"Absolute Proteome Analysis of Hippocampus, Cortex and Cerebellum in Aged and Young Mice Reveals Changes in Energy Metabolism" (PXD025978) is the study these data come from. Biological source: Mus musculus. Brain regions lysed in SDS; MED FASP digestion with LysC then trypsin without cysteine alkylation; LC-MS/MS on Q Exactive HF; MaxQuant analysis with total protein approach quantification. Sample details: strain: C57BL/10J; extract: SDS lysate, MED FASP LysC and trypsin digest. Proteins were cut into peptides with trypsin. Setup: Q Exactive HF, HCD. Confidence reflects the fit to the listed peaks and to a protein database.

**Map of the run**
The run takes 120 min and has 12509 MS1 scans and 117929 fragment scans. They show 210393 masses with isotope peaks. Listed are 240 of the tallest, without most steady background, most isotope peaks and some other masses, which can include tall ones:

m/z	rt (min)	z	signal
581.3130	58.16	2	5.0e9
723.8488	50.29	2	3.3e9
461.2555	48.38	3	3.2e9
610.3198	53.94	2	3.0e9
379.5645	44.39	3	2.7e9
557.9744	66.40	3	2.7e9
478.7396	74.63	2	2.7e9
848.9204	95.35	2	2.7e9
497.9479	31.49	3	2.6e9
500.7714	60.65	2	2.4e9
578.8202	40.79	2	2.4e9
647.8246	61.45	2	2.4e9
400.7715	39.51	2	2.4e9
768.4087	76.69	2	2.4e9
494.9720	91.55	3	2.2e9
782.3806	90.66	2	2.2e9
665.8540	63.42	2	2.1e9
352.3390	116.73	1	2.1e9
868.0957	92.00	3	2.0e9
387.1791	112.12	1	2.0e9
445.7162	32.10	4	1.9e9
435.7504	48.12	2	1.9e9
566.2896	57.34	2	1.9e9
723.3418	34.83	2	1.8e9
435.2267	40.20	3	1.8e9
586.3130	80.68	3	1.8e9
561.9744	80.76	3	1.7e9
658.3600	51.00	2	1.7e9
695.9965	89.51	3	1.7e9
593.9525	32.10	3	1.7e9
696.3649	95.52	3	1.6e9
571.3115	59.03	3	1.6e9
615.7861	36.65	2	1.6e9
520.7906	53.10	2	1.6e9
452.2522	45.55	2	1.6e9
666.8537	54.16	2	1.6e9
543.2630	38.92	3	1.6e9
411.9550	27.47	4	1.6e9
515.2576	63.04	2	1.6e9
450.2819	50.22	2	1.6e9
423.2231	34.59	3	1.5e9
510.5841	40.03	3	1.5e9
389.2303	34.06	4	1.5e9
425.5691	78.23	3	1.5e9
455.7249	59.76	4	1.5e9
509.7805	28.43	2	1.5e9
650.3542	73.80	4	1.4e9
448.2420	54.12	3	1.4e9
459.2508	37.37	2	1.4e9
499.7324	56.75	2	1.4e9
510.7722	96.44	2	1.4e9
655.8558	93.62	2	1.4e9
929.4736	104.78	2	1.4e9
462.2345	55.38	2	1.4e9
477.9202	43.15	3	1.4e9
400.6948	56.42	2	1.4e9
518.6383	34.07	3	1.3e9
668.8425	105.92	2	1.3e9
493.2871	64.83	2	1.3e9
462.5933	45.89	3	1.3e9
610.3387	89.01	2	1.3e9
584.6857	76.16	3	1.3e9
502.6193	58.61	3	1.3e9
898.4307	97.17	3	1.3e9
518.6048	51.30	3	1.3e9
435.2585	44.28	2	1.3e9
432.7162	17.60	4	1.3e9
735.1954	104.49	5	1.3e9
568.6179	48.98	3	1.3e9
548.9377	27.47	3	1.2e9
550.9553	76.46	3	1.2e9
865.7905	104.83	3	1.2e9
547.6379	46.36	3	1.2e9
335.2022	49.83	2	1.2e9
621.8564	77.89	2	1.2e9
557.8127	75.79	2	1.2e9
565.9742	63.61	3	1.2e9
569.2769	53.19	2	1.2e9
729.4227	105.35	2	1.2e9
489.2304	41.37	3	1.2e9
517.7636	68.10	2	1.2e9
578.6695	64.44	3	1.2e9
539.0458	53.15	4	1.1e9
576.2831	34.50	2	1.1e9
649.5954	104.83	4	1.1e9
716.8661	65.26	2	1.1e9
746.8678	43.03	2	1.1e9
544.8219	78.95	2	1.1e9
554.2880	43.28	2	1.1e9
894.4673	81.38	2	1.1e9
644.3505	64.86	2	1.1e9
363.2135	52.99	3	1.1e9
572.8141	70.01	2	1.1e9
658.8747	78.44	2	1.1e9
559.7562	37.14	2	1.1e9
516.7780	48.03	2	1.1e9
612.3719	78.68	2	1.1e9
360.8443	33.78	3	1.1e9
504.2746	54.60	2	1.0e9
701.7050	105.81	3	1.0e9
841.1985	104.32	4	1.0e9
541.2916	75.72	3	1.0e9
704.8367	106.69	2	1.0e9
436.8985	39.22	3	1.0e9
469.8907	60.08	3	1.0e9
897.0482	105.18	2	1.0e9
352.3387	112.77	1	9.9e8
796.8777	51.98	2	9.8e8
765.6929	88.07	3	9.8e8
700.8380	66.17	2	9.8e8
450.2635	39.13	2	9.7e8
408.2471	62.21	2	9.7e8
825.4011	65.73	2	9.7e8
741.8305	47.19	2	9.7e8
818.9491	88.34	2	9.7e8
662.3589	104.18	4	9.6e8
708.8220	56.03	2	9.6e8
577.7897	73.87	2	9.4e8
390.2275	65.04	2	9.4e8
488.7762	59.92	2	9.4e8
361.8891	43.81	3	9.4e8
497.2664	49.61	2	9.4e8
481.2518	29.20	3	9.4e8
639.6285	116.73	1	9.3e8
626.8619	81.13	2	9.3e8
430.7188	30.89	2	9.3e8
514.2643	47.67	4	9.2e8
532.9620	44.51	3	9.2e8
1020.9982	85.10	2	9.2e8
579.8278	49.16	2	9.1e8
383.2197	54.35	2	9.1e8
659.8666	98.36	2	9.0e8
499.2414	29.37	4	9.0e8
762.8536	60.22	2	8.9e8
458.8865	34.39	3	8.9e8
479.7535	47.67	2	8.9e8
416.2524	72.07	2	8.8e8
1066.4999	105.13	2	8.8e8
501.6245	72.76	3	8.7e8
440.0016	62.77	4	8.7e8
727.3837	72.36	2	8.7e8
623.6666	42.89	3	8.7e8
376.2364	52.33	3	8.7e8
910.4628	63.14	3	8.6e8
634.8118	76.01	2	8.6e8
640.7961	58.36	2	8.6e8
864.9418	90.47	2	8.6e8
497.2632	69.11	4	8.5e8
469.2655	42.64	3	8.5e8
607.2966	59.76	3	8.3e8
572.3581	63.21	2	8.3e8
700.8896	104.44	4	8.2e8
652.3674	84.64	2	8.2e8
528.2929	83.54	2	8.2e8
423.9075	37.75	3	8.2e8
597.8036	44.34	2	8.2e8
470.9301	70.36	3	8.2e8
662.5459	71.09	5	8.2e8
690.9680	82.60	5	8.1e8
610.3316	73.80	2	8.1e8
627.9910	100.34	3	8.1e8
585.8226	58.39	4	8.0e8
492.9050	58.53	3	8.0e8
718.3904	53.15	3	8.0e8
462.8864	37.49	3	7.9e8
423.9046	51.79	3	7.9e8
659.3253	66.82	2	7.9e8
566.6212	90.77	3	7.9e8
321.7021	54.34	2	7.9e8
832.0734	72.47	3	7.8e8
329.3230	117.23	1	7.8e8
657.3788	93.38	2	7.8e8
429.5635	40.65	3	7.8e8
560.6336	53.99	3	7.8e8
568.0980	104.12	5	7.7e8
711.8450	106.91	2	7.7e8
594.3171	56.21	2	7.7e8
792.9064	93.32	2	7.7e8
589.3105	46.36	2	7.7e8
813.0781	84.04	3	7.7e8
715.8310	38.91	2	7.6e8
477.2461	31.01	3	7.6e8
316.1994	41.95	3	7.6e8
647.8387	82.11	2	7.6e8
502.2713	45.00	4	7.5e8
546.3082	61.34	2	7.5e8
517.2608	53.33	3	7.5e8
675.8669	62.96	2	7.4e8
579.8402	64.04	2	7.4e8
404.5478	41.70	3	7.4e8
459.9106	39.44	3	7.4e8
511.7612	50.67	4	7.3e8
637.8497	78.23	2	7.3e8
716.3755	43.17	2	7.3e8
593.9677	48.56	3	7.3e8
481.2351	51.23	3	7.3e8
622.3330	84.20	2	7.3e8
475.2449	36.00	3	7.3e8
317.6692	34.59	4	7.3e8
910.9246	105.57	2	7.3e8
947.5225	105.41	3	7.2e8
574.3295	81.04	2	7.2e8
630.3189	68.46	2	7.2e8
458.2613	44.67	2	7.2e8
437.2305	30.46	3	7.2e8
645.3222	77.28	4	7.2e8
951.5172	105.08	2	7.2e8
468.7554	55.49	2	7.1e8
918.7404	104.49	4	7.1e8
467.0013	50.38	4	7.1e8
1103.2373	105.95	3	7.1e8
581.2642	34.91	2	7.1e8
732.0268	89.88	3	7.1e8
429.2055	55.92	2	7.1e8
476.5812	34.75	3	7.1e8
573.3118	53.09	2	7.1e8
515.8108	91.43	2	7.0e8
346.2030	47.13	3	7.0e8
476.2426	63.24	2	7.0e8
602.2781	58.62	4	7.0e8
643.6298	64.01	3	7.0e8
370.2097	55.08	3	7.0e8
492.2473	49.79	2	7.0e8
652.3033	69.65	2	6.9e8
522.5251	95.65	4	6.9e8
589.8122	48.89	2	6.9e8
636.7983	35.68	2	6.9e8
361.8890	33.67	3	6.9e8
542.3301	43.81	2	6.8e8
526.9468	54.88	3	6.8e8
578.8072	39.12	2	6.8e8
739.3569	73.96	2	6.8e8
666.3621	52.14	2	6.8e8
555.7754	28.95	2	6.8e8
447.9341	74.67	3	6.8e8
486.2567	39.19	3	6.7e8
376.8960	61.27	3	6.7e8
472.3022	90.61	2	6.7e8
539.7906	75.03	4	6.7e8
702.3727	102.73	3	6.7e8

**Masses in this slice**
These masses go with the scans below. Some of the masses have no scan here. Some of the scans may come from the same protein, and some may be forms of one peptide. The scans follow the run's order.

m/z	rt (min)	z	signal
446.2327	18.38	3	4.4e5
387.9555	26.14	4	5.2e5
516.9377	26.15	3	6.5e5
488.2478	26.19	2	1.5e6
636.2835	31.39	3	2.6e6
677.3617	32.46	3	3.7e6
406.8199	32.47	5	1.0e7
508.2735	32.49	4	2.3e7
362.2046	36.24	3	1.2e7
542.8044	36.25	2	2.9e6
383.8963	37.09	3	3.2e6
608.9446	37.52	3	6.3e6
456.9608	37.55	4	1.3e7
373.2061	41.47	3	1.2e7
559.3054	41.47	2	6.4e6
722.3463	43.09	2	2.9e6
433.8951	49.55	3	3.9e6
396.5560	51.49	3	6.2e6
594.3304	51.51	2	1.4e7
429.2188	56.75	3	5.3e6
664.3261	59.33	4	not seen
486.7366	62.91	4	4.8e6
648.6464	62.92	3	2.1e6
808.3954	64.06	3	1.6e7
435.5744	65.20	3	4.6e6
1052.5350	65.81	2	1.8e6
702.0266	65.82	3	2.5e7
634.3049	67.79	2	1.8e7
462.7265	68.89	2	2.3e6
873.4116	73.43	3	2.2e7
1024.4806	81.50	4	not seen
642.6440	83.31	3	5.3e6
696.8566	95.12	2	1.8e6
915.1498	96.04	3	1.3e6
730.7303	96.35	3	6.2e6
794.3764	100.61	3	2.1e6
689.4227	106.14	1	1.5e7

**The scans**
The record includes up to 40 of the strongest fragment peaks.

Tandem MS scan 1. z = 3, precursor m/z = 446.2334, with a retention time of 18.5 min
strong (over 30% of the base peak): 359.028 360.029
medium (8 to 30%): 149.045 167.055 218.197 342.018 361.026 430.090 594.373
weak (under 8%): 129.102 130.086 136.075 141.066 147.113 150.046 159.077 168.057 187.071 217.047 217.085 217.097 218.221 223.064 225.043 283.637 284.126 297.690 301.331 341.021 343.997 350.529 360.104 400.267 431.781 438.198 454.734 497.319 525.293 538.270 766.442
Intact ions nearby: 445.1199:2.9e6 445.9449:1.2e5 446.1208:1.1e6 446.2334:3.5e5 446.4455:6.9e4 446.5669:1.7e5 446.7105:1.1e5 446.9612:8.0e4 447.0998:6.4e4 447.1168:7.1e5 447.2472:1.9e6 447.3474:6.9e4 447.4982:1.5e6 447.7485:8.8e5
Leading candidate: ADTPGEATPPPRK
Chance of being right: 90%
Protein: LRP chaperone MESD (Mesd, Q9ERE7)
Assigned peaks: {"594.373": "y5", "497.319": "y4", "297.690": "y5^2", "147.113": "y1", "129.102": "y1-H2O", "159.077": "a2", "187.071": "b2", "525.293": "y10^2", "400.267": "y3", "130.086": "y1-NH3", "350.529": "y10^3"}

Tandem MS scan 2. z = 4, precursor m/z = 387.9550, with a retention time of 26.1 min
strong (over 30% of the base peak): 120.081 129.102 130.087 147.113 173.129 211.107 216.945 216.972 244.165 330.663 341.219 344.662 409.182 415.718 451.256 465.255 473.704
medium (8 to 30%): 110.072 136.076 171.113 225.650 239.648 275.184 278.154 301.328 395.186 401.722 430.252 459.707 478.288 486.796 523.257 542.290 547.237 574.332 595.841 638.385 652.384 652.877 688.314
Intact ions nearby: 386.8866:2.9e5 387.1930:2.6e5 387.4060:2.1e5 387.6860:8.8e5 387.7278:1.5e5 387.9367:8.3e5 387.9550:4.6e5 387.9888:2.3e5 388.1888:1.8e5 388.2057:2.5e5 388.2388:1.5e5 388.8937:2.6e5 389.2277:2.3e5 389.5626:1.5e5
Leading candidate: SRTMPRTVPGSTMK
Chance of being right: 90%
Protein: Adhesion G protein-coupled receptor B2 (Adgrb2, Q8CGM1)
Assigned peaks: {"129.102": "y1-H2O", "147.113": "y1", "465.255": "b8^2", "130.087": "y1-NH3", "415.718": "b7^2", "542.290": "b10^2", "523.257": "y5", "278.154": "y2"}

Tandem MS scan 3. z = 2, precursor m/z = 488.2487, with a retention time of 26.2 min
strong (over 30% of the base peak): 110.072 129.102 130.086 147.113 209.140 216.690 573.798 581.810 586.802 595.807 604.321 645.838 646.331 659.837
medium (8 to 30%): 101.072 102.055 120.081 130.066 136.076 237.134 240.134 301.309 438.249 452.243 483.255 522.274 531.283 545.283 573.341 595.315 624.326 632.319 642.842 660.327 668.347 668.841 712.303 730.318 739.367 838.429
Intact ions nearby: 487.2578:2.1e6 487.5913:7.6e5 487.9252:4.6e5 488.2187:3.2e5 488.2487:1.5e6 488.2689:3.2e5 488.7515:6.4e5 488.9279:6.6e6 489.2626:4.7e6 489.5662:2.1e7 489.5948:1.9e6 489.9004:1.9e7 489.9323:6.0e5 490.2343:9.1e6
Leading candidate: HVDGSFSVK
Chance of being right: 99%
Protein: E3 ubiquitin-protein ligase MGRN1 (Mgrn1, Q9D074)
Assigned peaks: {"129.102": "y1-H2O", "110.072": "imm H", "147.113": "y1", "130.086": "y1-NH3", "209.140": "a2", "739.367": "y7", "237.134": "b2", "838.429": "y8", "120.081": "imm F", "730.318": "b7", "624.326": "y6", "712.303": "b7-H2O"}

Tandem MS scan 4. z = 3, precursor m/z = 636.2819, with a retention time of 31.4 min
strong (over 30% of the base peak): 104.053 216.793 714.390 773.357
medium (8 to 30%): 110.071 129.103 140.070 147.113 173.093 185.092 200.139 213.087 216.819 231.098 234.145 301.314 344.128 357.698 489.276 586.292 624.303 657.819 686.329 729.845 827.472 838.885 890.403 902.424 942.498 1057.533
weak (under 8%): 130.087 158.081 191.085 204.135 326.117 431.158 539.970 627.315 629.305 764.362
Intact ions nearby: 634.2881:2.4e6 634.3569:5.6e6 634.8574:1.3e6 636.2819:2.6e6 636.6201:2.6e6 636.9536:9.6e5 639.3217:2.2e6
Leading candidate: ETMSSGGAEDDIPQGERK
Chance of being right: 90%
Protein: Protein SCAI (Scai, Q8C8N2)
Assigned peaks: {"714.390": "y6", "773.357": "y15^2", "104.053": "imm M", "213.087": "b2-H2O", "729.845": "y14^2", "686.329": "y13^2", "129.103": "y1-H2O", "357.698": "y6^2", "827.472": "y7", "657.819": "y12^2", "231.098": "b2", "344.128": "b3-H2O", "147.113": "y1", "1057.533": "y9", "942.498": "y8", "489.276": "y4", "838.885": "y16^2", "431.158": "b4-H2O", "629.305": "y11^2", "764.362": "y15-H2O^2", "130.087": "y1-NH3"}

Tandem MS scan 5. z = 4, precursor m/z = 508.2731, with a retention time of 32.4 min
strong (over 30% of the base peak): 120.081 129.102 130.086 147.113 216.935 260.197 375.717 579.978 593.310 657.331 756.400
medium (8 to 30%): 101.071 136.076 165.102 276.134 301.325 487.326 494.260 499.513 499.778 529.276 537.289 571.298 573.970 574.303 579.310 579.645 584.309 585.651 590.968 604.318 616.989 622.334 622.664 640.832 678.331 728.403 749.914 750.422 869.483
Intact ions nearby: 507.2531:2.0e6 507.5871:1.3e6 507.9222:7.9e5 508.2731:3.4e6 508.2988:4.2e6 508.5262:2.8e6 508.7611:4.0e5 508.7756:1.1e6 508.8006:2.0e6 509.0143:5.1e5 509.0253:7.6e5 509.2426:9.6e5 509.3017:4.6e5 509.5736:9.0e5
Leading candidate: FQQQHRQVLDNRYGLK
Chance of being right: 90%
Protein: Protein SCAI (Scai, Q8C8N2)
Assigned peaks: {"120.081": "imm F", "147.113": "y1", "375.717": "y6^2", "129.102": "y1-H2O", "130.086": "y1-NH3", "260.197": "y2", "276.134": "b2", "640.832": "b10^2", "750.422": "y6", "136.076": "imm Y", "101.071": "imm Q", "585.651": "y14^3", "749.914": "y12^2", "590.968": "b14^3"}

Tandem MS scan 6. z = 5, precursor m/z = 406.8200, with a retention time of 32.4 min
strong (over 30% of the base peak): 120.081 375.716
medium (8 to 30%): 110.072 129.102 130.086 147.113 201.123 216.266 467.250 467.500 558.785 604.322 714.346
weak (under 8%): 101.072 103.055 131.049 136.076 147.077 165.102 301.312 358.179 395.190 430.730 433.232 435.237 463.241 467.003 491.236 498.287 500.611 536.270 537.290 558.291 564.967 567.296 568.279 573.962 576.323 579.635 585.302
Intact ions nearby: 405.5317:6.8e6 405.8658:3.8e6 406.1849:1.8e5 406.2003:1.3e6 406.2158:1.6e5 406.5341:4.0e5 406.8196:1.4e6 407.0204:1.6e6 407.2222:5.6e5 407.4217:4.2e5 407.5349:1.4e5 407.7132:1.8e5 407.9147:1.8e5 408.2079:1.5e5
Leading candidate: FQQQHRQVLDNRYGLK
Chance of being right: 60%
Not ruled out: anything else, probability 40%
Protein: Protein SCAI (Scai, Q8C8N2), if the peptide is right
Assigned peaks: {"120.081": "imm F", "375.716": "y6^2", "129.102": "y1-H2O", "130.086": "y1-NH3", "147.113": "y1", "110.072": "imm H", "433.232": "y7^2", "491.236": "NRYG internal", "101.072": "imm Q", "136.076": "imm Y"}

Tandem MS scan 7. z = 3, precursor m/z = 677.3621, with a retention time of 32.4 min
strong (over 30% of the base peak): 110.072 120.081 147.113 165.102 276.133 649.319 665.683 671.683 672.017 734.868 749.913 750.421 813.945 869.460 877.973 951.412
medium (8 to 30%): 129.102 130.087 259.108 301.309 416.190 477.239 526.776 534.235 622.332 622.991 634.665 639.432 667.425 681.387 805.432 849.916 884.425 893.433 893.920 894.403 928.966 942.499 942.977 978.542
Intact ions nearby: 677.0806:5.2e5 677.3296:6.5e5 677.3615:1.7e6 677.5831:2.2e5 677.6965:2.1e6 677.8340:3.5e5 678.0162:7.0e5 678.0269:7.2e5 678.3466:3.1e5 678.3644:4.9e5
Same neutral mass as scan 5, at another charge and at about the same time. Recurring here: that scan's b2, y1, y6 and y12^2.
Leading candidate: FQQQHRQVLDNRYGLK
Chance of being right: 99%
Protein: Protein SCAI (Scai, Q8C8N2)
Assigned peaks: {"120.081": "imm F", "877.973": "y14^2", "750.421": "y6", "672.017": "precursor-NH3^3 isotope", "110.072": "imm H", "869.460": "y14-NH3^2", "147.113": "y1", "749.913": "y12^2", "276.133": "b2", "813.945": "y13^2", "671.683": "precursor-NH3^3", "129.102": "y1-H2O", "526.776": "b8^2", "681.387": "y11^2", "942.499": "b15^2", "477.239": "b7^2", "978.542": "y8", "130.087": "y1-NH3", "805.432": "y13-NH3^2", "259.108": "b2-NH3"}

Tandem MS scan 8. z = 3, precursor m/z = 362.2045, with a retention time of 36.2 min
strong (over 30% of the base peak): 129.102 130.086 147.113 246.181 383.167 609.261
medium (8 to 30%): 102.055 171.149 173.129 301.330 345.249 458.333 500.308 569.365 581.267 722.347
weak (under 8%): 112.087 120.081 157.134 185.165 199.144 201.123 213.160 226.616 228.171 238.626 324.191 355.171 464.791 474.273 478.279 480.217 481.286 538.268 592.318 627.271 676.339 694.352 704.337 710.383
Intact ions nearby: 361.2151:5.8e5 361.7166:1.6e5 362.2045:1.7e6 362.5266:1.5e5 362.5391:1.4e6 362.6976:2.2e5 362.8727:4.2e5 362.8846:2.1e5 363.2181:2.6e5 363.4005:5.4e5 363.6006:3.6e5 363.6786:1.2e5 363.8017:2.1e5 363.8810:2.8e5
Leading candidate: EDRPELVVK
Chance of being right: 99%
Protein: Protein SCAI (Scai, Q8C8N2)
Assigned peaks: {"383.167": "b3-H2O", "147.113": "y1", "609.261": "b5-H2O", "246.181": "y2", "129.102": "y1-H2O", "130.086": "y1-NH3", "345.249": "y3", "171.149": "VV-CO internal", "102.055": "a1", "173.129": "y3^2", "722.347": "b6-H2O", "458.333": "y4", "569.365": "y5-H2O", "480.217": "b4-H2O", "199.144": "VV internal", "627.271": "b5", "228.171": "y2-H2O", "213.160": "LV internal", "185.165": "LV-CO internal", "112.087": "imm R-NH3", "478.279": "y8^2"}

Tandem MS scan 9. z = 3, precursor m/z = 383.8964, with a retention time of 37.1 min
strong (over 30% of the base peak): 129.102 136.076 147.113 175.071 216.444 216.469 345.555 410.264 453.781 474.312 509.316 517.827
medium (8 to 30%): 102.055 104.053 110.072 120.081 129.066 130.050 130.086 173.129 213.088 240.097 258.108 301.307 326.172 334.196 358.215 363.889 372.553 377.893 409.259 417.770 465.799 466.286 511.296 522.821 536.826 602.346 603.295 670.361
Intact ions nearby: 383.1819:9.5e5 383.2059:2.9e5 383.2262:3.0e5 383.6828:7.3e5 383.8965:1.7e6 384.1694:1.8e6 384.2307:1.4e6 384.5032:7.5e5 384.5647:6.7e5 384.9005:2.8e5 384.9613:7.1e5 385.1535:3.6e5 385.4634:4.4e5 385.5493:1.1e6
Leading candidate: DSLRLVRYK
Chance of being right: 99%
Protein: E3 ubiquitin-protein ligase MGRN1 (Mgrn1, Q9D074)
Assigned peaks: {"136.076": "imm Y", "517.827": "y8^2", "129.102": "y1-H2O", "474.312": "y7^2", "175.071": "a2", "345.555": "y8^3", "147.113": "y1", "509.316": "y8-NH3^2", "130.086": "y1-NH3", "465.799": "y7-NH3^2", "409.259": "y6-NH3^2", "377.893": "precursor-H2O^3", "417.770": "y6^2", "334.196": "b6-NH3^2"}

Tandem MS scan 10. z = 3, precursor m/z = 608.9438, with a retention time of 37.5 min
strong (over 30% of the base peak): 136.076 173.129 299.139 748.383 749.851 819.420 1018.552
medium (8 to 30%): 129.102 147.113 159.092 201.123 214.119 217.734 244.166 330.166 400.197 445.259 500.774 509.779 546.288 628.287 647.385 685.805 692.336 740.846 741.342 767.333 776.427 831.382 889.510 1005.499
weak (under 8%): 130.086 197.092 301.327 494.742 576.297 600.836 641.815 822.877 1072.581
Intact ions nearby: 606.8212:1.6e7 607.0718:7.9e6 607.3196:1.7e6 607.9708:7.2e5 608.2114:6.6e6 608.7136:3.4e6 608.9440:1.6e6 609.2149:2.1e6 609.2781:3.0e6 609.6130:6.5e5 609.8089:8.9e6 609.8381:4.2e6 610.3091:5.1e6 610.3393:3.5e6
Leading candidate: YYDTMTEEGRFREK
Chance of being right: 90%
Protein: Sodium/potassium/calcium exchanger 2 (Slc24a2, Q8BUN9)
Assigned peaks: {"136.076": "imm Y", "749.851": "y12^2", "299.139": "a2", "692.336": "y11^2", "831.382": "y13^2", "147.113": "y1", "741.342": "y12-NH3^2", "129.102": "y1-H2O", "740.846": "y12-H2O^2", "641.815": "y10^2", "576.297": "y9^2", "822.877": "y13-NH3^2", "130.086": "y1-NH3"}
Probably co-isolated: SIELESVRGTK, charge 2, m/z 609.84; its peaks: b2 201.123, b3 330.166, y6 647.385, y7 776.427, y8 889.510, y9 1018.552

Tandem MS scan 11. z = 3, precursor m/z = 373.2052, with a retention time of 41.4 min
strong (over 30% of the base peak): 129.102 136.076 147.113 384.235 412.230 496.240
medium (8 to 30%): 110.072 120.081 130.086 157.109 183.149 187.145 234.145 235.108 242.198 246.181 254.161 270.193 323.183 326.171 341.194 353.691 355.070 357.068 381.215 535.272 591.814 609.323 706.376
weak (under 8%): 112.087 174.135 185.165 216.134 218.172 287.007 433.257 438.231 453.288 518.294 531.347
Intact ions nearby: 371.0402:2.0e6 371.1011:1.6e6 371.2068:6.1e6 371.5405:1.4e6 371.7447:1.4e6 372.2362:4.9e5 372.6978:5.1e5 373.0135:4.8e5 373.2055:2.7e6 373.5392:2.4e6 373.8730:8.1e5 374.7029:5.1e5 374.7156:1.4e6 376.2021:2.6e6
Leading candidate: RPSAPIDFSK
Chance of being right: 99%
Protein: LRP chaperone MESD (Mesd, Q9ERE7)
Assigned peaks: {"412.230": "b4", "384.235": "a4", "147.113": "y1", "129.102": "y1-H2O", "496.240": "y4", "234.145": "y2", "130.086": "y1-NH3", "120.081": "imm F", "341.194": "b3", "609.323": "y5", "381.215": "y3", "323.183": "b3-H2O", "353.691": "y6^2", "235.108": "FS internal", "254.161": "b2", "326.171": "PID internal", "706.376": "y6", "112.087": "imm R-NH3", "216.134": "y2-H2O"}

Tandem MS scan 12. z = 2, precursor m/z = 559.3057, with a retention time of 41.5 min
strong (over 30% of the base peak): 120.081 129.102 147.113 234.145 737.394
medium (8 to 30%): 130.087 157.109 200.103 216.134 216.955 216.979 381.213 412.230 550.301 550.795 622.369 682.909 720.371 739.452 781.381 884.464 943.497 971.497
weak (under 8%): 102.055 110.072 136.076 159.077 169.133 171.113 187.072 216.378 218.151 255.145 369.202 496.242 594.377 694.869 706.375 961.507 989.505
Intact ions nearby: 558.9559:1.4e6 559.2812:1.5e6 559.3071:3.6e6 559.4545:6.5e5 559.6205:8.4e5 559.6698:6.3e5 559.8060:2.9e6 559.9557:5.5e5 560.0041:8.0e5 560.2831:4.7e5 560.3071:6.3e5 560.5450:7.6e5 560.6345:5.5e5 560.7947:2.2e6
Same neutral mass as scan 11, in a different charge state and at about the same time. The peaks in common include scan 11's b4, y1, y2, y3, y4 and y6.
Leading candidate: RPSAPIDFSK
Chance of being right: 99%
Protein: LRP chaperone MESD (Mesd, Q9ERE7)
Assigned peaks: {"737.394": "b7", "147.113": "y1", "129.102": "y1-H2O", "120.081": "imm F", "234.145": "y2", "381.213": "y3", "130.087": "y1-NH3", "884.464": "b8", "971.497": "b9", "550.301": "precursor-H2O^2", "550.795": "precursor-NH3^2", "412.230": "b4", "622.369": "b6", "216.134": "y2-H2O", "943.497": "y9-H2O", "720.371": "b7-NH3", "369.202": "b7^2", "255.145": "b5^2", "496.242": "y4", "159.077": "SA internal", "594.377": "a6", "961.507": "y9", "706.375": "y6"}

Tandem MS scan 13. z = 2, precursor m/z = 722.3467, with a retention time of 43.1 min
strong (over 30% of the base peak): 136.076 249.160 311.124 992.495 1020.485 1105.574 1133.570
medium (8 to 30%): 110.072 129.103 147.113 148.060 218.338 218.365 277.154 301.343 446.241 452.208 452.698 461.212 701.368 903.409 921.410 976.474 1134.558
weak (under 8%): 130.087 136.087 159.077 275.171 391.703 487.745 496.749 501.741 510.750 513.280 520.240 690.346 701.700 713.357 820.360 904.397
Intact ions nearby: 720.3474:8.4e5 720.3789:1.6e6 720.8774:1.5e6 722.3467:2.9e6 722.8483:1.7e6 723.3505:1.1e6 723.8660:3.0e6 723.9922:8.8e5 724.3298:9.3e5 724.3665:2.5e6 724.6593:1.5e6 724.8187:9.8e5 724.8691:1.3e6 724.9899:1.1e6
Leading candidate: ASNYRNNTVLYE
Chance of being right: 99%
Protein: Isoform 2 of Serine/threonine-protein phosphatase PP1-gamma catalytic subunit (Ppp1cc, P63087-2) (or a close relative)
Assigned peaks: {"136.076": "imm Y", "311.124": "y2", "1133.570": "b10", "1020.485": "b9", "249.160": "LY-CO internal", "1105.574": "a10", "992.495": "a9", "452.208": "b8-H2O^2", "277.154": "LY internal", "921.410": "b8", "148.060": "y1", "452.698": "b8-NH3^2", "461.212": "b8^2", "903.409": "b8-H2O", "501.741": "b9-H2O^2", "159.077": "b2", "904.397": "b8-NH3", "510.750": "b9^2"}

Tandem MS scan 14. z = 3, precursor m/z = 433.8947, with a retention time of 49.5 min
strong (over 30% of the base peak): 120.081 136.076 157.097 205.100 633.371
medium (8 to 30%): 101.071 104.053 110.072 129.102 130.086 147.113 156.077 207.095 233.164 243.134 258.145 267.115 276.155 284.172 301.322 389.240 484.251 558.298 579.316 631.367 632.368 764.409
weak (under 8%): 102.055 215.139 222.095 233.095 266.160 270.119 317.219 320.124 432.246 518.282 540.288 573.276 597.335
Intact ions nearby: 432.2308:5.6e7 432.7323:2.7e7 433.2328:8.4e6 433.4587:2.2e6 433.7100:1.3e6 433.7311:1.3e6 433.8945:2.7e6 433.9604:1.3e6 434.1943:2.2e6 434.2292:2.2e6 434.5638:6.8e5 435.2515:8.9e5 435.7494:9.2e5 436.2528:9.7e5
Leading candidate: SRVQSYFDGIK
Chance of being right: 99%
Protein: Presenilin-associated rhomboid-like protein, mitochondrial (Parl, Q5XJY4)
Assigned peaks: {"120.081": "imm F", "136.076": "imm Y", "147.113": "y1", "129.102": "y1-H2O", "130.086": "y1-NH3", "579.316": "y5", "101.071": "imm Q", "558.298": "b5", "317.219": "y3", "320.124": "FDG internal", "432.246": "y4", "540.288": "b5-H2O"}

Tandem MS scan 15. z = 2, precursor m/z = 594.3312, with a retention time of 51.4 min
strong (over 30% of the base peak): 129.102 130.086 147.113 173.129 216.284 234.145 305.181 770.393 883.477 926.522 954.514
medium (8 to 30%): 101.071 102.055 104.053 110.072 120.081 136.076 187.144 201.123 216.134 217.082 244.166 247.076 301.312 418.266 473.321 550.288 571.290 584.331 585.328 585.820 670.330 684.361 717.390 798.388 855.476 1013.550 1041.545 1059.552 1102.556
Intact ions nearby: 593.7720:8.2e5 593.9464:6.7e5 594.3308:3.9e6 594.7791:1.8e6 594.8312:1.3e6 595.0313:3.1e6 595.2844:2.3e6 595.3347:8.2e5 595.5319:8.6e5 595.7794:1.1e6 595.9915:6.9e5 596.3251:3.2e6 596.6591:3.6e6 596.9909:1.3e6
Leading candidate: RWQIGEIASK
Chance of being right: 99%
Protein: Protein SCAI (Scai, Q8C8N2)
Assigned peaks: {"770.393": "b6", "234.145": "y2", "147.113": "y1", "129.102": "y1-H2O", "954.514": "b8", "130.086": "y1-NH3", "883.477": "b7", "305.181": "y3", "926.522": "a8", "1041.545": "b9", "585.820": "precursor-NH3^2", "101.071": "imm Q", "216.134": "y2-H2O", "585.328": "precursor-H2O^2", "102.055": "imm E", "418.266": "y4", "584.331": "b4", "1013.550": "a9", "855.476": "a7"}
Probably co-isolated: NQREAAQMDMVNDGVEDLRGK, charge 4, m/z 594.78; its peaks: y4 473.321, b6 670.330, y6 717.390, b7 798.388

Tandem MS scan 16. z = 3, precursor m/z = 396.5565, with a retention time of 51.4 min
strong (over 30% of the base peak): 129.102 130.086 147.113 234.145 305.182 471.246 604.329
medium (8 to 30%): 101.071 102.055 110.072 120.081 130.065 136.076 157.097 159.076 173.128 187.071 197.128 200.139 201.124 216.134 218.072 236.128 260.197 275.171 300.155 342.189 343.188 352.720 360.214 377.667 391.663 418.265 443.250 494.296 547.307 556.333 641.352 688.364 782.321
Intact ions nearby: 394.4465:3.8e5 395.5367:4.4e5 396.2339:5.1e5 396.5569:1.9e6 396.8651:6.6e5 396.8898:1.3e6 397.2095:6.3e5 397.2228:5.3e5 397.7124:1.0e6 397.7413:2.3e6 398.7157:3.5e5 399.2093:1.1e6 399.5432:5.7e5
The same neutral mass as scan 15, at another charge and at about the same time. The peaks in common include scan 15's y1, y2, y3 and y4.
Leading candidate: RWQIGEIASK
Chance of being right: 99%
Protein: Protein SCAI (Scai, Q8C8N2)
Assigned peaks: {"471.246": "b3", "129.102": "y1-H2O", "147.113": "y1", "305.182": "y3", "604.329": "y6", "234.145": "y2", "130.086": "y1-NH3", "343.188": "b2", "418.265": "y4", "443.250": "a3", "300.155": "IGE internal", "102.055": "imm E", "187.071": "GE internal", "236.128": "b3^2", "201.124": "y4-NH3^2", "216.134": "y2-H2O", "101.071": "imm Q", "547.307": "y5", "159.076": "AS internal", "641.352": "b5"}

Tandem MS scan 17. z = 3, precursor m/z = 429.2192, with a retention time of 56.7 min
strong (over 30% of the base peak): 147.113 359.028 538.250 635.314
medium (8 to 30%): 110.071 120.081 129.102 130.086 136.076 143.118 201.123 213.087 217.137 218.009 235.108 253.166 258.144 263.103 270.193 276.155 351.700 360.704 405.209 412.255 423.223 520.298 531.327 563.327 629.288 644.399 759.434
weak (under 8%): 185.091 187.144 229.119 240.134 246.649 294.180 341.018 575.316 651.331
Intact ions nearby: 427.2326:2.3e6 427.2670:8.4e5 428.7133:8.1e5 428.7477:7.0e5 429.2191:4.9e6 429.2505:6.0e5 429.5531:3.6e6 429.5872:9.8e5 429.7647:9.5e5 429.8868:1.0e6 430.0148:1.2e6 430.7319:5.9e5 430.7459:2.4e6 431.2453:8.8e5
Leading candidate: LRYSDLDFEK
Chance of being right: 99%
Protein: Adhesion G protein-coupled receptor B2 (Adgrb2, Q8CGM1)
Assigned peaks: {"635.314": "b5", "538.250": "y4", "147.113": "y1", "423.223": "y3", "201.123": "DL-CO internal", "129.102": "y1-H2O", "253.166": "b2-NH3", "136.076": "imm Y", "130.086": "y1-NH3", "120.081": "imm F", "258.144": "y2-H2O", "235.108": "DF-CO internal", "276.155": "y2", "270.193": "b2", "263.103": "DF internal", "405.209": "y3-H2O", "651.331": "y5", "229.119": "DL internal"}

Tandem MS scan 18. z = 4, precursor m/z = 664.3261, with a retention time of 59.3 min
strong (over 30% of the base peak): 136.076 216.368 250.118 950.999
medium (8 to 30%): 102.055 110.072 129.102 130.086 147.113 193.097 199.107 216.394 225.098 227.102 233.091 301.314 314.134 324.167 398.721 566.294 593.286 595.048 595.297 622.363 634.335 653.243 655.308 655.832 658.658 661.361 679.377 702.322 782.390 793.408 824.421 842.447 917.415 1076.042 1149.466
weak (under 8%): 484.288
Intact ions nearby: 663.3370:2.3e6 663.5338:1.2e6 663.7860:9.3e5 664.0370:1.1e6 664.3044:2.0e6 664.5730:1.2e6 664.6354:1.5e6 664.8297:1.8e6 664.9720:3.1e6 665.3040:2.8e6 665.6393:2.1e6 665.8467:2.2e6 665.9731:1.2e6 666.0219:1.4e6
Leading candidate: NYPESYPQLPRDETVENPHLQK
Chance of being right: 60%
Not ruled out: anything else, probability 40%
Protein: Protein SCAI (Scai, Q8C8N2), if the peptide is right
Assigned peaks: {"136.076": "imm Y", "250.118": "a2", "950.999": "y16^2", "147.113": "y1", "1076.042": "y18^2", "129.102": "y1-H2O", "102.055": "imm E", "110.072": "imm H", "130.086": "y1-NH3", "634.335": "y16^3", "622.363": "y5", "595.048": "y20^4", "314.134": "PES internal", "595.297": "y20^4 isotope"}

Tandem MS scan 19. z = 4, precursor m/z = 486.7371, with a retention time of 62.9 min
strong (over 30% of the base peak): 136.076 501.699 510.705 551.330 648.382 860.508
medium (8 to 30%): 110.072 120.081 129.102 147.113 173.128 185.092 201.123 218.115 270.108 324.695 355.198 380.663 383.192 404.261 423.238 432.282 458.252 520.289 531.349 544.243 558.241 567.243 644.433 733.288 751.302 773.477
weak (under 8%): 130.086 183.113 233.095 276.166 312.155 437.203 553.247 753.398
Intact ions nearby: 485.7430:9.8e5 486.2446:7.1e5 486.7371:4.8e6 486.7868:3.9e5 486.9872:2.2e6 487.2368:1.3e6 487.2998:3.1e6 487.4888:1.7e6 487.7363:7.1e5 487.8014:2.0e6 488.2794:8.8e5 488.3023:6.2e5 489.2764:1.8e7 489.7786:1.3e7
Leading candidate: EMHCLHPGDLYPFTRK
Chance of being right: 99%
Protein: Protein SCAI (Scai, Q8C8N2)
Assigned peaks: {"136.076": "imm Y", "648.382": "y5", "501.699": "b9-H2O^2", "551.330": "y4", "510.705": "b9^2", "270.108": "PGD internal", "324.695": "y5^2", "404.261": "y3", "120.081": "imm F", "110.072": "imm H", "147.113": "y1", "558.241": "b10-H2O^2", "383.192": "PGDL internal", "129.102": "y1-H2O", "567.243": "b10^2", "733.288": "b6-H2O", "751.302": "b6", "233.095": "a2", "130.086": "y1-NH3", "276.166": "y4^2"}

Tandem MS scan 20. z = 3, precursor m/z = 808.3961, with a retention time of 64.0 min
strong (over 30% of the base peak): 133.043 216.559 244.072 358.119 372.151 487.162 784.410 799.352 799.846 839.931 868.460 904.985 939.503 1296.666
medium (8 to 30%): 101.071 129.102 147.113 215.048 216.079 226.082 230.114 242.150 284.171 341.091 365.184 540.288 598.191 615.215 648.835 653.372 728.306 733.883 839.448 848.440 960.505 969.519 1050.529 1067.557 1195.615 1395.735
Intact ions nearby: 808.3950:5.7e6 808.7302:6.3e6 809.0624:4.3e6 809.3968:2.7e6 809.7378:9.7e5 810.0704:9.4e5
Leading candidate: no peptide assigned

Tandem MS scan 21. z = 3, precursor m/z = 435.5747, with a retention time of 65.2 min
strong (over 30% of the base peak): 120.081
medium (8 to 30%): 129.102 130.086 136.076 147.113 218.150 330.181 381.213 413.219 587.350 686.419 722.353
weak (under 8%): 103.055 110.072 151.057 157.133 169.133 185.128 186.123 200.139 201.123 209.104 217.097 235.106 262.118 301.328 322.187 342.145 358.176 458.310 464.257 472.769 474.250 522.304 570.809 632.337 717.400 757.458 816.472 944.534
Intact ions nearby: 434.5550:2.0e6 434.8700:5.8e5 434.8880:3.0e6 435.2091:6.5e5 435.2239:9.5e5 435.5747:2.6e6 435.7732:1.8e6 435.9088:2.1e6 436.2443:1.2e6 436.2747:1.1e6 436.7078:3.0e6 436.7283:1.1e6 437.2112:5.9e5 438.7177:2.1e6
Leading candidate: FNVQVERWVK
Chance of being right: 99%
Protein: Sodium/potassium/calcium exchanger 2 (Slc24a2, Q8BUN9)
Assigned peaks: {"120.081": "imm F", "147.113": "y1", "129.102": "y1-H2O", "130.086": "y1-NH3", "816.472": "y6", "464.257": "y7-NH3^2", "522.304": "y8^2", "944.534": "y7", "262.118": "b2", "717.400": "y5", "472.769": "y7^2"}

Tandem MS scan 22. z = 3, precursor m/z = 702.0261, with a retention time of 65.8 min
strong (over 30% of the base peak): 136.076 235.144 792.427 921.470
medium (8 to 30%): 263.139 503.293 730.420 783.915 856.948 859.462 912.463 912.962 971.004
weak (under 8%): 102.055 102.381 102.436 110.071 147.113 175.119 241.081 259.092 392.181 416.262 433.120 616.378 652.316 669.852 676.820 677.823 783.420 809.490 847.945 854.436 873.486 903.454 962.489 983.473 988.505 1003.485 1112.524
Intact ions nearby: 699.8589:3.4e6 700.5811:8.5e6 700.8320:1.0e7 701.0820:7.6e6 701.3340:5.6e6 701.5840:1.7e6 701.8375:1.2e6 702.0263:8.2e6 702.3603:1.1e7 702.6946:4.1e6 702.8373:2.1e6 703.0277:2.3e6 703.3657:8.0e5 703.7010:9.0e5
Leading candidate: YVEEPRTQLEENISQLR
Chance of being right: 99%
Protein: MICOS complex subunit Mic26 (Apoo, Q9DCZ4)
Assigned peaks: {"921.470": "y15^2", "235.144": "a2", "136.076": "imm Y", "792.427": "y13^2", "263.139": "b2", "912.962": "y15-NH3^2", "503.293": "y4", "971.004": "y16^2", "912.463": "y15-H2O^2", "856.948": "y14^2", "859.462": "y7", "730.420": "y6", "783.915": "y13-NH3^2", "988.505": "y8", "175.119": "y1", "616.378": "y5", "392.181": "b3", "783.420": "y13-H2O^2", "847.945": "y14-H2O^2", "259.092": "EE internal", "102.055": "imm E", "241.081": "EE-H2O internal", "962.489": "y16-NH3^2", "416.262": "y3", "1003.485": "b8"}

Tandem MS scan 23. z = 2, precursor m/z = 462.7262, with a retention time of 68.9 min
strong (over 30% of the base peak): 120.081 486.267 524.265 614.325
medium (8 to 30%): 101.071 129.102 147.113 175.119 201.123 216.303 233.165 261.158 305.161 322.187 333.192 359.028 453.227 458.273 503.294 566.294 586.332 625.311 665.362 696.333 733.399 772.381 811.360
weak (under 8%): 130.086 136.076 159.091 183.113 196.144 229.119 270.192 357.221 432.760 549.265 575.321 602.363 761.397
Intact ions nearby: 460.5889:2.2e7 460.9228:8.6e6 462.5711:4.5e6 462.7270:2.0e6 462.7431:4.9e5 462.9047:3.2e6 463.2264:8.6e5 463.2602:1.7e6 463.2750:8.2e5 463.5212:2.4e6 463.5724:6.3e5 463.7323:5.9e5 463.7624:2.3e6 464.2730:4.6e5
Leading candidate: IDFSEWK
Chance of being right: 90%
Protein: E3 ubiquitin-protein ligase MGRN1 (Mgrn1, Q9D074)
Assigned peaks: {"120.081": "imm F", "811.360": "y6", "333.192": "y2", "696.333": "y5", "201.123": "a2", "147.113": "y1", "129.102": "y1-H2O", "229.119": "b2", "159.091": "imm W", "549.265": "y4", "130.086": "y1-NH3"}
Probably co-isolated: RISEQFTAMFR, charge 3, m/z 462.57; its peaks: y1 175.119, b2 270.192, y2 322.187, b3 357.221, y3 453.227, b4 486.267, y4 524.265, b5 614.325, y5 625.311, b6 761.397, y6 772.381

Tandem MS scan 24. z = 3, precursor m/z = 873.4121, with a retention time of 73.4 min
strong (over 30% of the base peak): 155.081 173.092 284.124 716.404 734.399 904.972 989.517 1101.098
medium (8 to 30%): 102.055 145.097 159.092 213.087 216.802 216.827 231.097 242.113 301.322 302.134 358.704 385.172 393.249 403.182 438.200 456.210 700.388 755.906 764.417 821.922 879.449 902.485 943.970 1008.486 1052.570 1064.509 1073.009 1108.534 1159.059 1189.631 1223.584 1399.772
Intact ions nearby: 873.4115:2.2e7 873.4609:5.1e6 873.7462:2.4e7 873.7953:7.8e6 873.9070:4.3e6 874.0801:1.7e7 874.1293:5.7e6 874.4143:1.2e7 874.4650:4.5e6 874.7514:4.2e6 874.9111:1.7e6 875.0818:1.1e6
Leading candidate: ATETAEEEDDQPLSLSWPTNTRK
Chance of being right: 99%
Protein: Sodium/potassium/calcium exchanger 2 (Slc24a2, Q8BUN9)
Assigned peaks: {"716.404": "y6", "989.517": "y8", "284.124": "b3-H2O", "173.092": "b2", "155.081": "b2-H2O", "1073.009": "y18^2", "700.388": "y12^2", "1399.772": "y12", "1189.631": "y10", "1008.486": "y17^2", "902.485": "y7", "145.097": "a2", "1159.059": "y20^2", "1108.534": "y19^2", "943.970": "y16^2", "385.172": "b4-H2O", "213.087": "TE-H2O internal", "755.906": "y13-NH3^2", "102.055": "imm E", "231.097": "TE internal", "456.210": "b5-H2O", "159.092": "imm W", "403.182": "b4", "302.134": "b3", "764.417": "y13^2", "821.922": "y14^2", "879.449": "y15^2", "1064.509": "y18-NH3^2", "1223.584": "y21^2", "358.704": "y6^2"}

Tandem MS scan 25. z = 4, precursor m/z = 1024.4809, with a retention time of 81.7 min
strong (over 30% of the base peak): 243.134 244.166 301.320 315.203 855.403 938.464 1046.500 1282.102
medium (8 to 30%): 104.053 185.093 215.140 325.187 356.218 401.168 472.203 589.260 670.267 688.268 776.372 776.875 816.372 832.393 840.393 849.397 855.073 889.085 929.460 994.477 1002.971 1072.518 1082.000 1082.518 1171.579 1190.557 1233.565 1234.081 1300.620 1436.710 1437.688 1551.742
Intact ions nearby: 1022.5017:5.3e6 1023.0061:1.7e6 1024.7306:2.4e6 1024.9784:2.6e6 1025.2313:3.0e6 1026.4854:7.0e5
Leading candidate: IELPNSTSTEVEMTPSSEASEPVQN[+0.9840]GNLSHNIEAADAPK
Chance of being right: 40%
Not ruled out: IELPNSTSTEVEMTPSSEASEPVQNGNLSHN[+0.9840]IEAADAPK, probability 25%; anything else, probability 35%
Protein: Sodium/potassium/calcium exchanger 2 (Slc24a2, Q8BUN9), if the peptide is right
Assigned peaks for the first candidate: {"938.464": "y18^2", "855.403": "y25^3 isotope", "1282.102": "y25^2", "243.134": "b2", "1046.500": "y20^2", "315.203": "y3", "244.166": "y2", "1300.620": "b12", "855.073": "y25^3", "472.203": "PSSEA internal", "356.218": "b3", "1072.518": "b10", "1082.000": "y21^2", "104.053": "imm M", "776.875": "y15^2 isotope", "994.477": "y19-NH3^2", "1436.710": "y14", "1171.579": "b11", "776.372": "y15^2", "929.460": "y18-H2O^2", "401.168": "PSSE internal", "215.140": "a2", "1002.971": "y19^2", "1233.565": "y24^2", "185.093": "PS internal", "840.393": "y16^2", "325.187": "LPN internal", "1551.742": "y15"}

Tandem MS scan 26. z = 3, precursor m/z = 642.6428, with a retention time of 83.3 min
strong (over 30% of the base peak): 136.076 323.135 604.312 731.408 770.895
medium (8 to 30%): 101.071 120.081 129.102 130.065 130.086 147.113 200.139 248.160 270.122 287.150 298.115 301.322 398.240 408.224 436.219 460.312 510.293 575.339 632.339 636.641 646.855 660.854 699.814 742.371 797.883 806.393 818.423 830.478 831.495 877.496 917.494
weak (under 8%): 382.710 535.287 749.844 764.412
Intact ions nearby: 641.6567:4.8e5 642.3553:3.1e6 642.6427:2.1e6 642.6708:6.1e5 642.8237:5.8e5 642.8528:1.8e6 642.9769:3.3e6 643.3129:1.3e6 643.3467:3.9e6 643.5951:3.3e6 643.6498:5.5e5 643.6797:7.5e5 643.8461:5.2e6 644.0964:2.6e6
Leading candidate: QWQSYFGRTFDVYTK
Chance of being right: 90%
Protein: Protein SCAI (Scai, Q8C8N2)
Assigned peaks: {"136.076": "imm Y", "147.113": "y1", "742.371": "y12^2", "699.814": "b11-H2O^2", "248.160": "y2", "129.102": "y1-H2O", "636.641": "precursor-H2O^3", "130.086": "y1-NH3", "101.071": "a1", "797.883": "y13-NH3^2", "287.150": "a2", "120.081": "imm F", "806.393": "y13^2", "510.293": "y4", "298.115": "b2-NH3", "749.844": "b12-NH3^2"}
Probably co-isolated: EPNLVVSFPGPK, charge 2, m/z 642.35; its peaks: y4 398.240, y6 632.339, y7 731.408, y8 830.478

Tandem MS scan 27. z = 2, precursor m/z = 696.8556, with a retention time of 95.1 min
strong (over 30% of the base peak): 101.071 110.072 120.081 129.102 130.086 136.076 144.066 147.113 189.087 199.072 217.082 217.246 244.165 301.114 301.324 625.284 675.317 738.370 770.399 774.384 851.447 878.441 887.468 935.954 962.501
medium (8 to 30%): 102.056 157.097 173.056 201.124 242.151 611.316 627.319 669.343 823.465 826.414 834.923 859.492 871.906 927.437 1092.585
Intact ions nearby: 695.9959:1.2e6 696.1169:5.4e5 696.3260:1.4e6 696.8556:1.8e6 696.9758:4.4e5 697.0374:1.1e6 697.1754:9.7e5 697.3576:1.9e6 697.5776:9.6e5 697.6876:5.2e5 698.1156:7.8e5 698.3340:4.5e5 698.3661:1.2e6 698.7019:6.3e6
Leading candidate: N[+0.9840]GQLQILSDFEK
Chance of being right: 98%
Protein: Adhesion G protein-coupled receptor B2 (Adgrb2, Q8CGM1)
Assigned peaks: {"129.102": "y1-H2O", "120.081": "imm F", "147.113": "y1", "301.114": "b3", "101.071": "imm Q", "851.447": "y7", "738.370": "y6", "130.086": "y1-NH3", "625.284": "y5", "962.501": "y8-NH3", "102.056": "imm E", "173.056": "b2", "1092.585": "y9"}

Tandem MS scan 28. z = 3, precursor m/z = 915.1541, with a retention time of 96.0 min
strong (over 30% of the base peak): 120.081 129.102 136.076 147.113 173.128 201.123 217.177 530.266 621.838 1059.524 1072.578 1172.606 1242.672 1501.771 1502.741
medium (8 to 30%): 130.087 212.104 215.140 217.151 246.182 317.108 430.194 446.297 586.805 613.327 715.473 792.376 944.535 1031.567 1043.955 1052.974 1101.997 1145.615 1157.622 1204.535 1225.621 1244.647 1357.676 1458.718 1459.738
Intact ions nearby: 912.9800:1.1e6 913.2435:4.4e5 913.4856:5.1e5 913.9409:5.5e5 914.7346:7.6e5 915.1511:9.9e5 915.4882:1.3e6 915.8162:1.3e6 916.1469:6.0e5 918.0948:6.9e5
Leading candidate: ISGGDPTGRFAILTDPNSNDGLVTVVK
Chance of being right: 90%
Protein: Cadherin-2 (Cdh2, P15116)
Assigned peaks: {"621.838": "y12^2", "1242.672": "y12", "1172.606": "b12", "147.113": "y1", "201.123": "b2", "1501.771": "b15", "1059.524": "b11", "120.081": "imm F", "173.128": "y3^2", "129.102": "y1-H2O", "530.266": "b11^2", "1145.615": "y11", "317.108": "SND internal", "1157.622": "y22^2", "446.297": "y4", "715.473": "y7", "430.194": "b5", "1357.676": "y13", "246.182": "y2", "1031.567": "y10", "130.087": "y1-NH3", "613.327": "y12-NH3^2", "944.535": "y9", "586.805": "b12^2", "212.104": "PN internal", "215.140": "y4-NH3^2"}

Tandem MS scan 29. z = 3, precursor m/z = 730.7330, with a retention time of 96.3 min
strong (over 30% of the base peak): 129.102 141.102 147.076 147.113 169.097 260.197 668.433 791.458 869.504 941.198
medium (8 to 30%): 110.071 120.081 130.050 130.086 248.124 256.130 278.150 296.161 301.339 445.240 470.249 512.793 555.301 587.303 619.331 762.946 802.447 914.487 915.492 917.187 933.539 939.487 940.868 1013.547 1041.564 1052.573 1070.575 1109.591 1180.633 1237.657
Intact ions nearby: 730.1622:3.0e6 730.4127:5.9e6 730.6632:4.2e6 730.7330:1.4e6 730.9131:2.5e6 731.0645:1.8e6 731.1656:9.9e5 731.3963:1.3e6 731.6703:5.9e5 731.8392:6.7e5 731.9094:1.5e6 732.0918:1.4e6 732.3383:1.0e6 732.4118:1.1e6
Leading candidate: EGIIHTLIVDNREIPELTQ
Chance of being right: 60%
Not ruled out: anything else, probability 40%
Protein: Fas apoptotic inhibitory molecule 1 (Faim, Q9WUD8), if the peptide is right
Assigned peaks: {"147.076": "y1", "248.124": "y2", "915.492": "b16^2", "130.050": "y1-NH3", "802.447": "b14^2", "587.303": "y5", "110.071": "imm H", "1013.547": "b18-H2O^2"}

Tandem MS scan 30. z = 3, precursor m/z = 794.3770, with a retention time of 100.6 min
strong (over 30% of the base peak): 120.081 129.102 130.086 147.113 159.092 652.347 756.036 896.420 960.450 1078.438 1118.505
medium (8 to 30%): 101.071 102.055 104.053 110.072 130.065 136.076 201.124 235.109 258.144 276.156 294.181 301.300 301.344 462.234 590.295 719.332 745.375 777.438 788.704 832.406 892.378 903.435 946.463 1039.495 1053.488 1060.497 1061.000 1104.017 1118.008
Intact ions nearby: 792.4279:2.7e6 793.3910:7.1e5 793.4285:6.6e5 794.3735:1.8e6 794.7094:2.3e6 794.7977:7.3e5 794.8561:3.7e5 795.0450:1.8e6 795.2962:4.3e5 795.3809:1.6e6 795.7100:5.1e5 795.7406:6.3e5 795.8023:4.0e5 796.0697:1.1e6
Leading candidate: DIRDYNDADMARLLEQWEK
Chance of being right: 90%
Protein: LRP chaperone MESD (Mesd, Q9ERE7)
Assigned peaks: {"756.036": "y18^3", "147.113": "y1", "960.450": "b16^2", "159.092": "imm W", "1118.505": "b18^2 isotope", "129.102": "y1-H2O", "130.086": "y1-NH3", "896.420": "b15^2", "652.347": "y10^2", "1078.438": "b9", "1118.008": "b18^2", "1053.488": "b17^2", "258.144": "y2-H2O", "136.076": "imm Y", "892.378": "b7", "745.375": "y12^2", "276.156": "y2", "788.704": "precursor-NH3^3", "201.124": "a2", "102.055": "imm E", "462.234": "y3", "719.332": "y5", "101.071": "imm Q", "590.295": "y4", "104.053": "imm M"}

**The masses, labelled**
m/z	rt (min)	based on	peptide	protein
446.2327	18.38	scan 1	ADTPGEATPPPRK	Mesd
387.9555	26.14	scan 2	SRTMPRTVPGSTMK	Adgrb2
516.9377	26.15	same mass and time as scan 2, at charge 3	SRTMPRTVPGSTMK	Adgrb2
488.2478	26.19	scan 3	HVDGSFSVK	Mgrn1
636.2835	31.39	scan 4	ETMSSGGAEDDIPQGERK	Scai
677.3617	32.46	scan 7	FQQQHRQVLDNRYGLK	Scai
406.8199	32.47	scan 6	FQQQHRQVLDNRYGLK (uncertain)	Scai, if the peptide is right
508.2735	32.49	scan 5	FQQQHRQVLDNRYGLK	Scai
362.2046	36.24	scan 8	EDRPELVVK	Scai
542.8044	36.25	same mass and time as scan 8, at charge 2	EDRPELVVK	Scai
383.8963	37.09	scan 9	DSLRLVRYK	Mgrn1
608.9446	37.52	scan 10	YYDTMTEEGRFREK	Slc24a2
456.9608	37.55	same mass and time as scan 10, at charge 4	YYDTMTEEGRFREK	Slc24a2
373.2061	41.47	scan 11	RPSAPIDFSK	Mesd
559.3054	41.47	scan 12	RPSAPIDFSK	Mesd
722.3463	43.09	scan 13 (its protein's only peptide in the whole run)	ASNYRNNTVLYE	Ppp1cc (or a close relative) (rests on one peptide)
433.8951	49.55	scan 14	SRVQSYFDGIK	Parl
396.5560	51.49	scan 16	RWQIGEIASK	Scai
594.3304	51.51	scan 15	RWQIGEIASK	Scai
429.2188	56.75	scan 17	LRYSDLDFEK	Adgrb2
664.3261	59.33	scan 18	NYPESYPQLPRDETVENPHLQK (uncertain)	Scai, if the peptide is right
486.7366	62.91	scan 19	EMHCLHPGDLYPFTRK	Scai
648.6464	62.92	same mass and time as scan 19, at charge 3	EMHCLHPGDLYPFTRK	Scai
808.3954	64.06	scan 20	unassigned	-
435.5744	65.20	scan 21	FNVQVERWVK	Slc24a2
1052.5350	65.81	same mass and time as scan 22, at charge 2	YVEEPRTQLEENISQLR	Apoo
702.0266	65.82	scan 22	YVEEPRTQLEENISQLR	Apoo
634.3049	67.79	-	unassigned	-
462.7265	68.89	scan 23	IDFSEWK	Mgrn1
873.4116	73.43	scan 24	ATETAEEEDDQPLSLSWPTNTRK	Slc24a2
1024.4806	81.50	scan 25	IELPNSTSTEVEMTPSSEASEPVQN[+0.9840]GNLSHNIEAADAPK (only a guess)	Slc24a2, if the peptide is right
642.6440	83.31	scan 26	QWQSYFGRTFDVYTK	Scai
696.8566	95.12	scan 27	N[+0.9840]GQLQILSDFEK	Adgrb2
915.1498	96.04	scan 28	ISGGDPTGRFAILTDPNSNDGLVTVVK	Cdh2
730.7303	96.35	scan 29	EGIIHTLIVDNREIPELTQ (uncertain)	Faim, if the peptide is right
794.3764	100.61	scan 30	DIRDYNDADMARLLEQWEK	Mesd
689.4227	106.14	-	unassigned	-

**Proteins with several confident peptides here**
- Scans 1, 11, 12 and 30: 3 peptides of LRP chaperone MESD (Mesd, Q9ERE7). These scans cover residues 30-42, 45-63 and 77-86 of its 224 residues.
- Scans 2, 17 and 27: 3 peptides of Adhesion G protein-coupled receptor B2 (Adgrb2, Q8CGM1). These scans cover residues 1228-1239, 1436-1449 and 1458-1467 of its 1561 residues.
- Scans 3, 9 and 23: 3 peptides of E3 ubiquitin-protein ligase MGRN1 (Mgrn1, Q9D074). These scans cover residues 93-101, 178-184 and 227-235 of its 532 residues.
- Scans 4, 5, 7, 8, 15, 16, 19 and 26: 6 peptides of Protein SCAI (Scai, Q8C8N2). These scans cover residues 40-57, 86-100, 104-129, 169-177 and 412-427 of its 606 residues. Scans 6 and 18 may belong here too.
- Scans 10, 21 and 24: 3 peptides of Sodium/potassium/calcium exchanger 2 (Slc24a2, Q8BUN9). These scans cover residues 283-292, 370-383 and 452-474 of its 666 residues. Scan 25 may belong here too.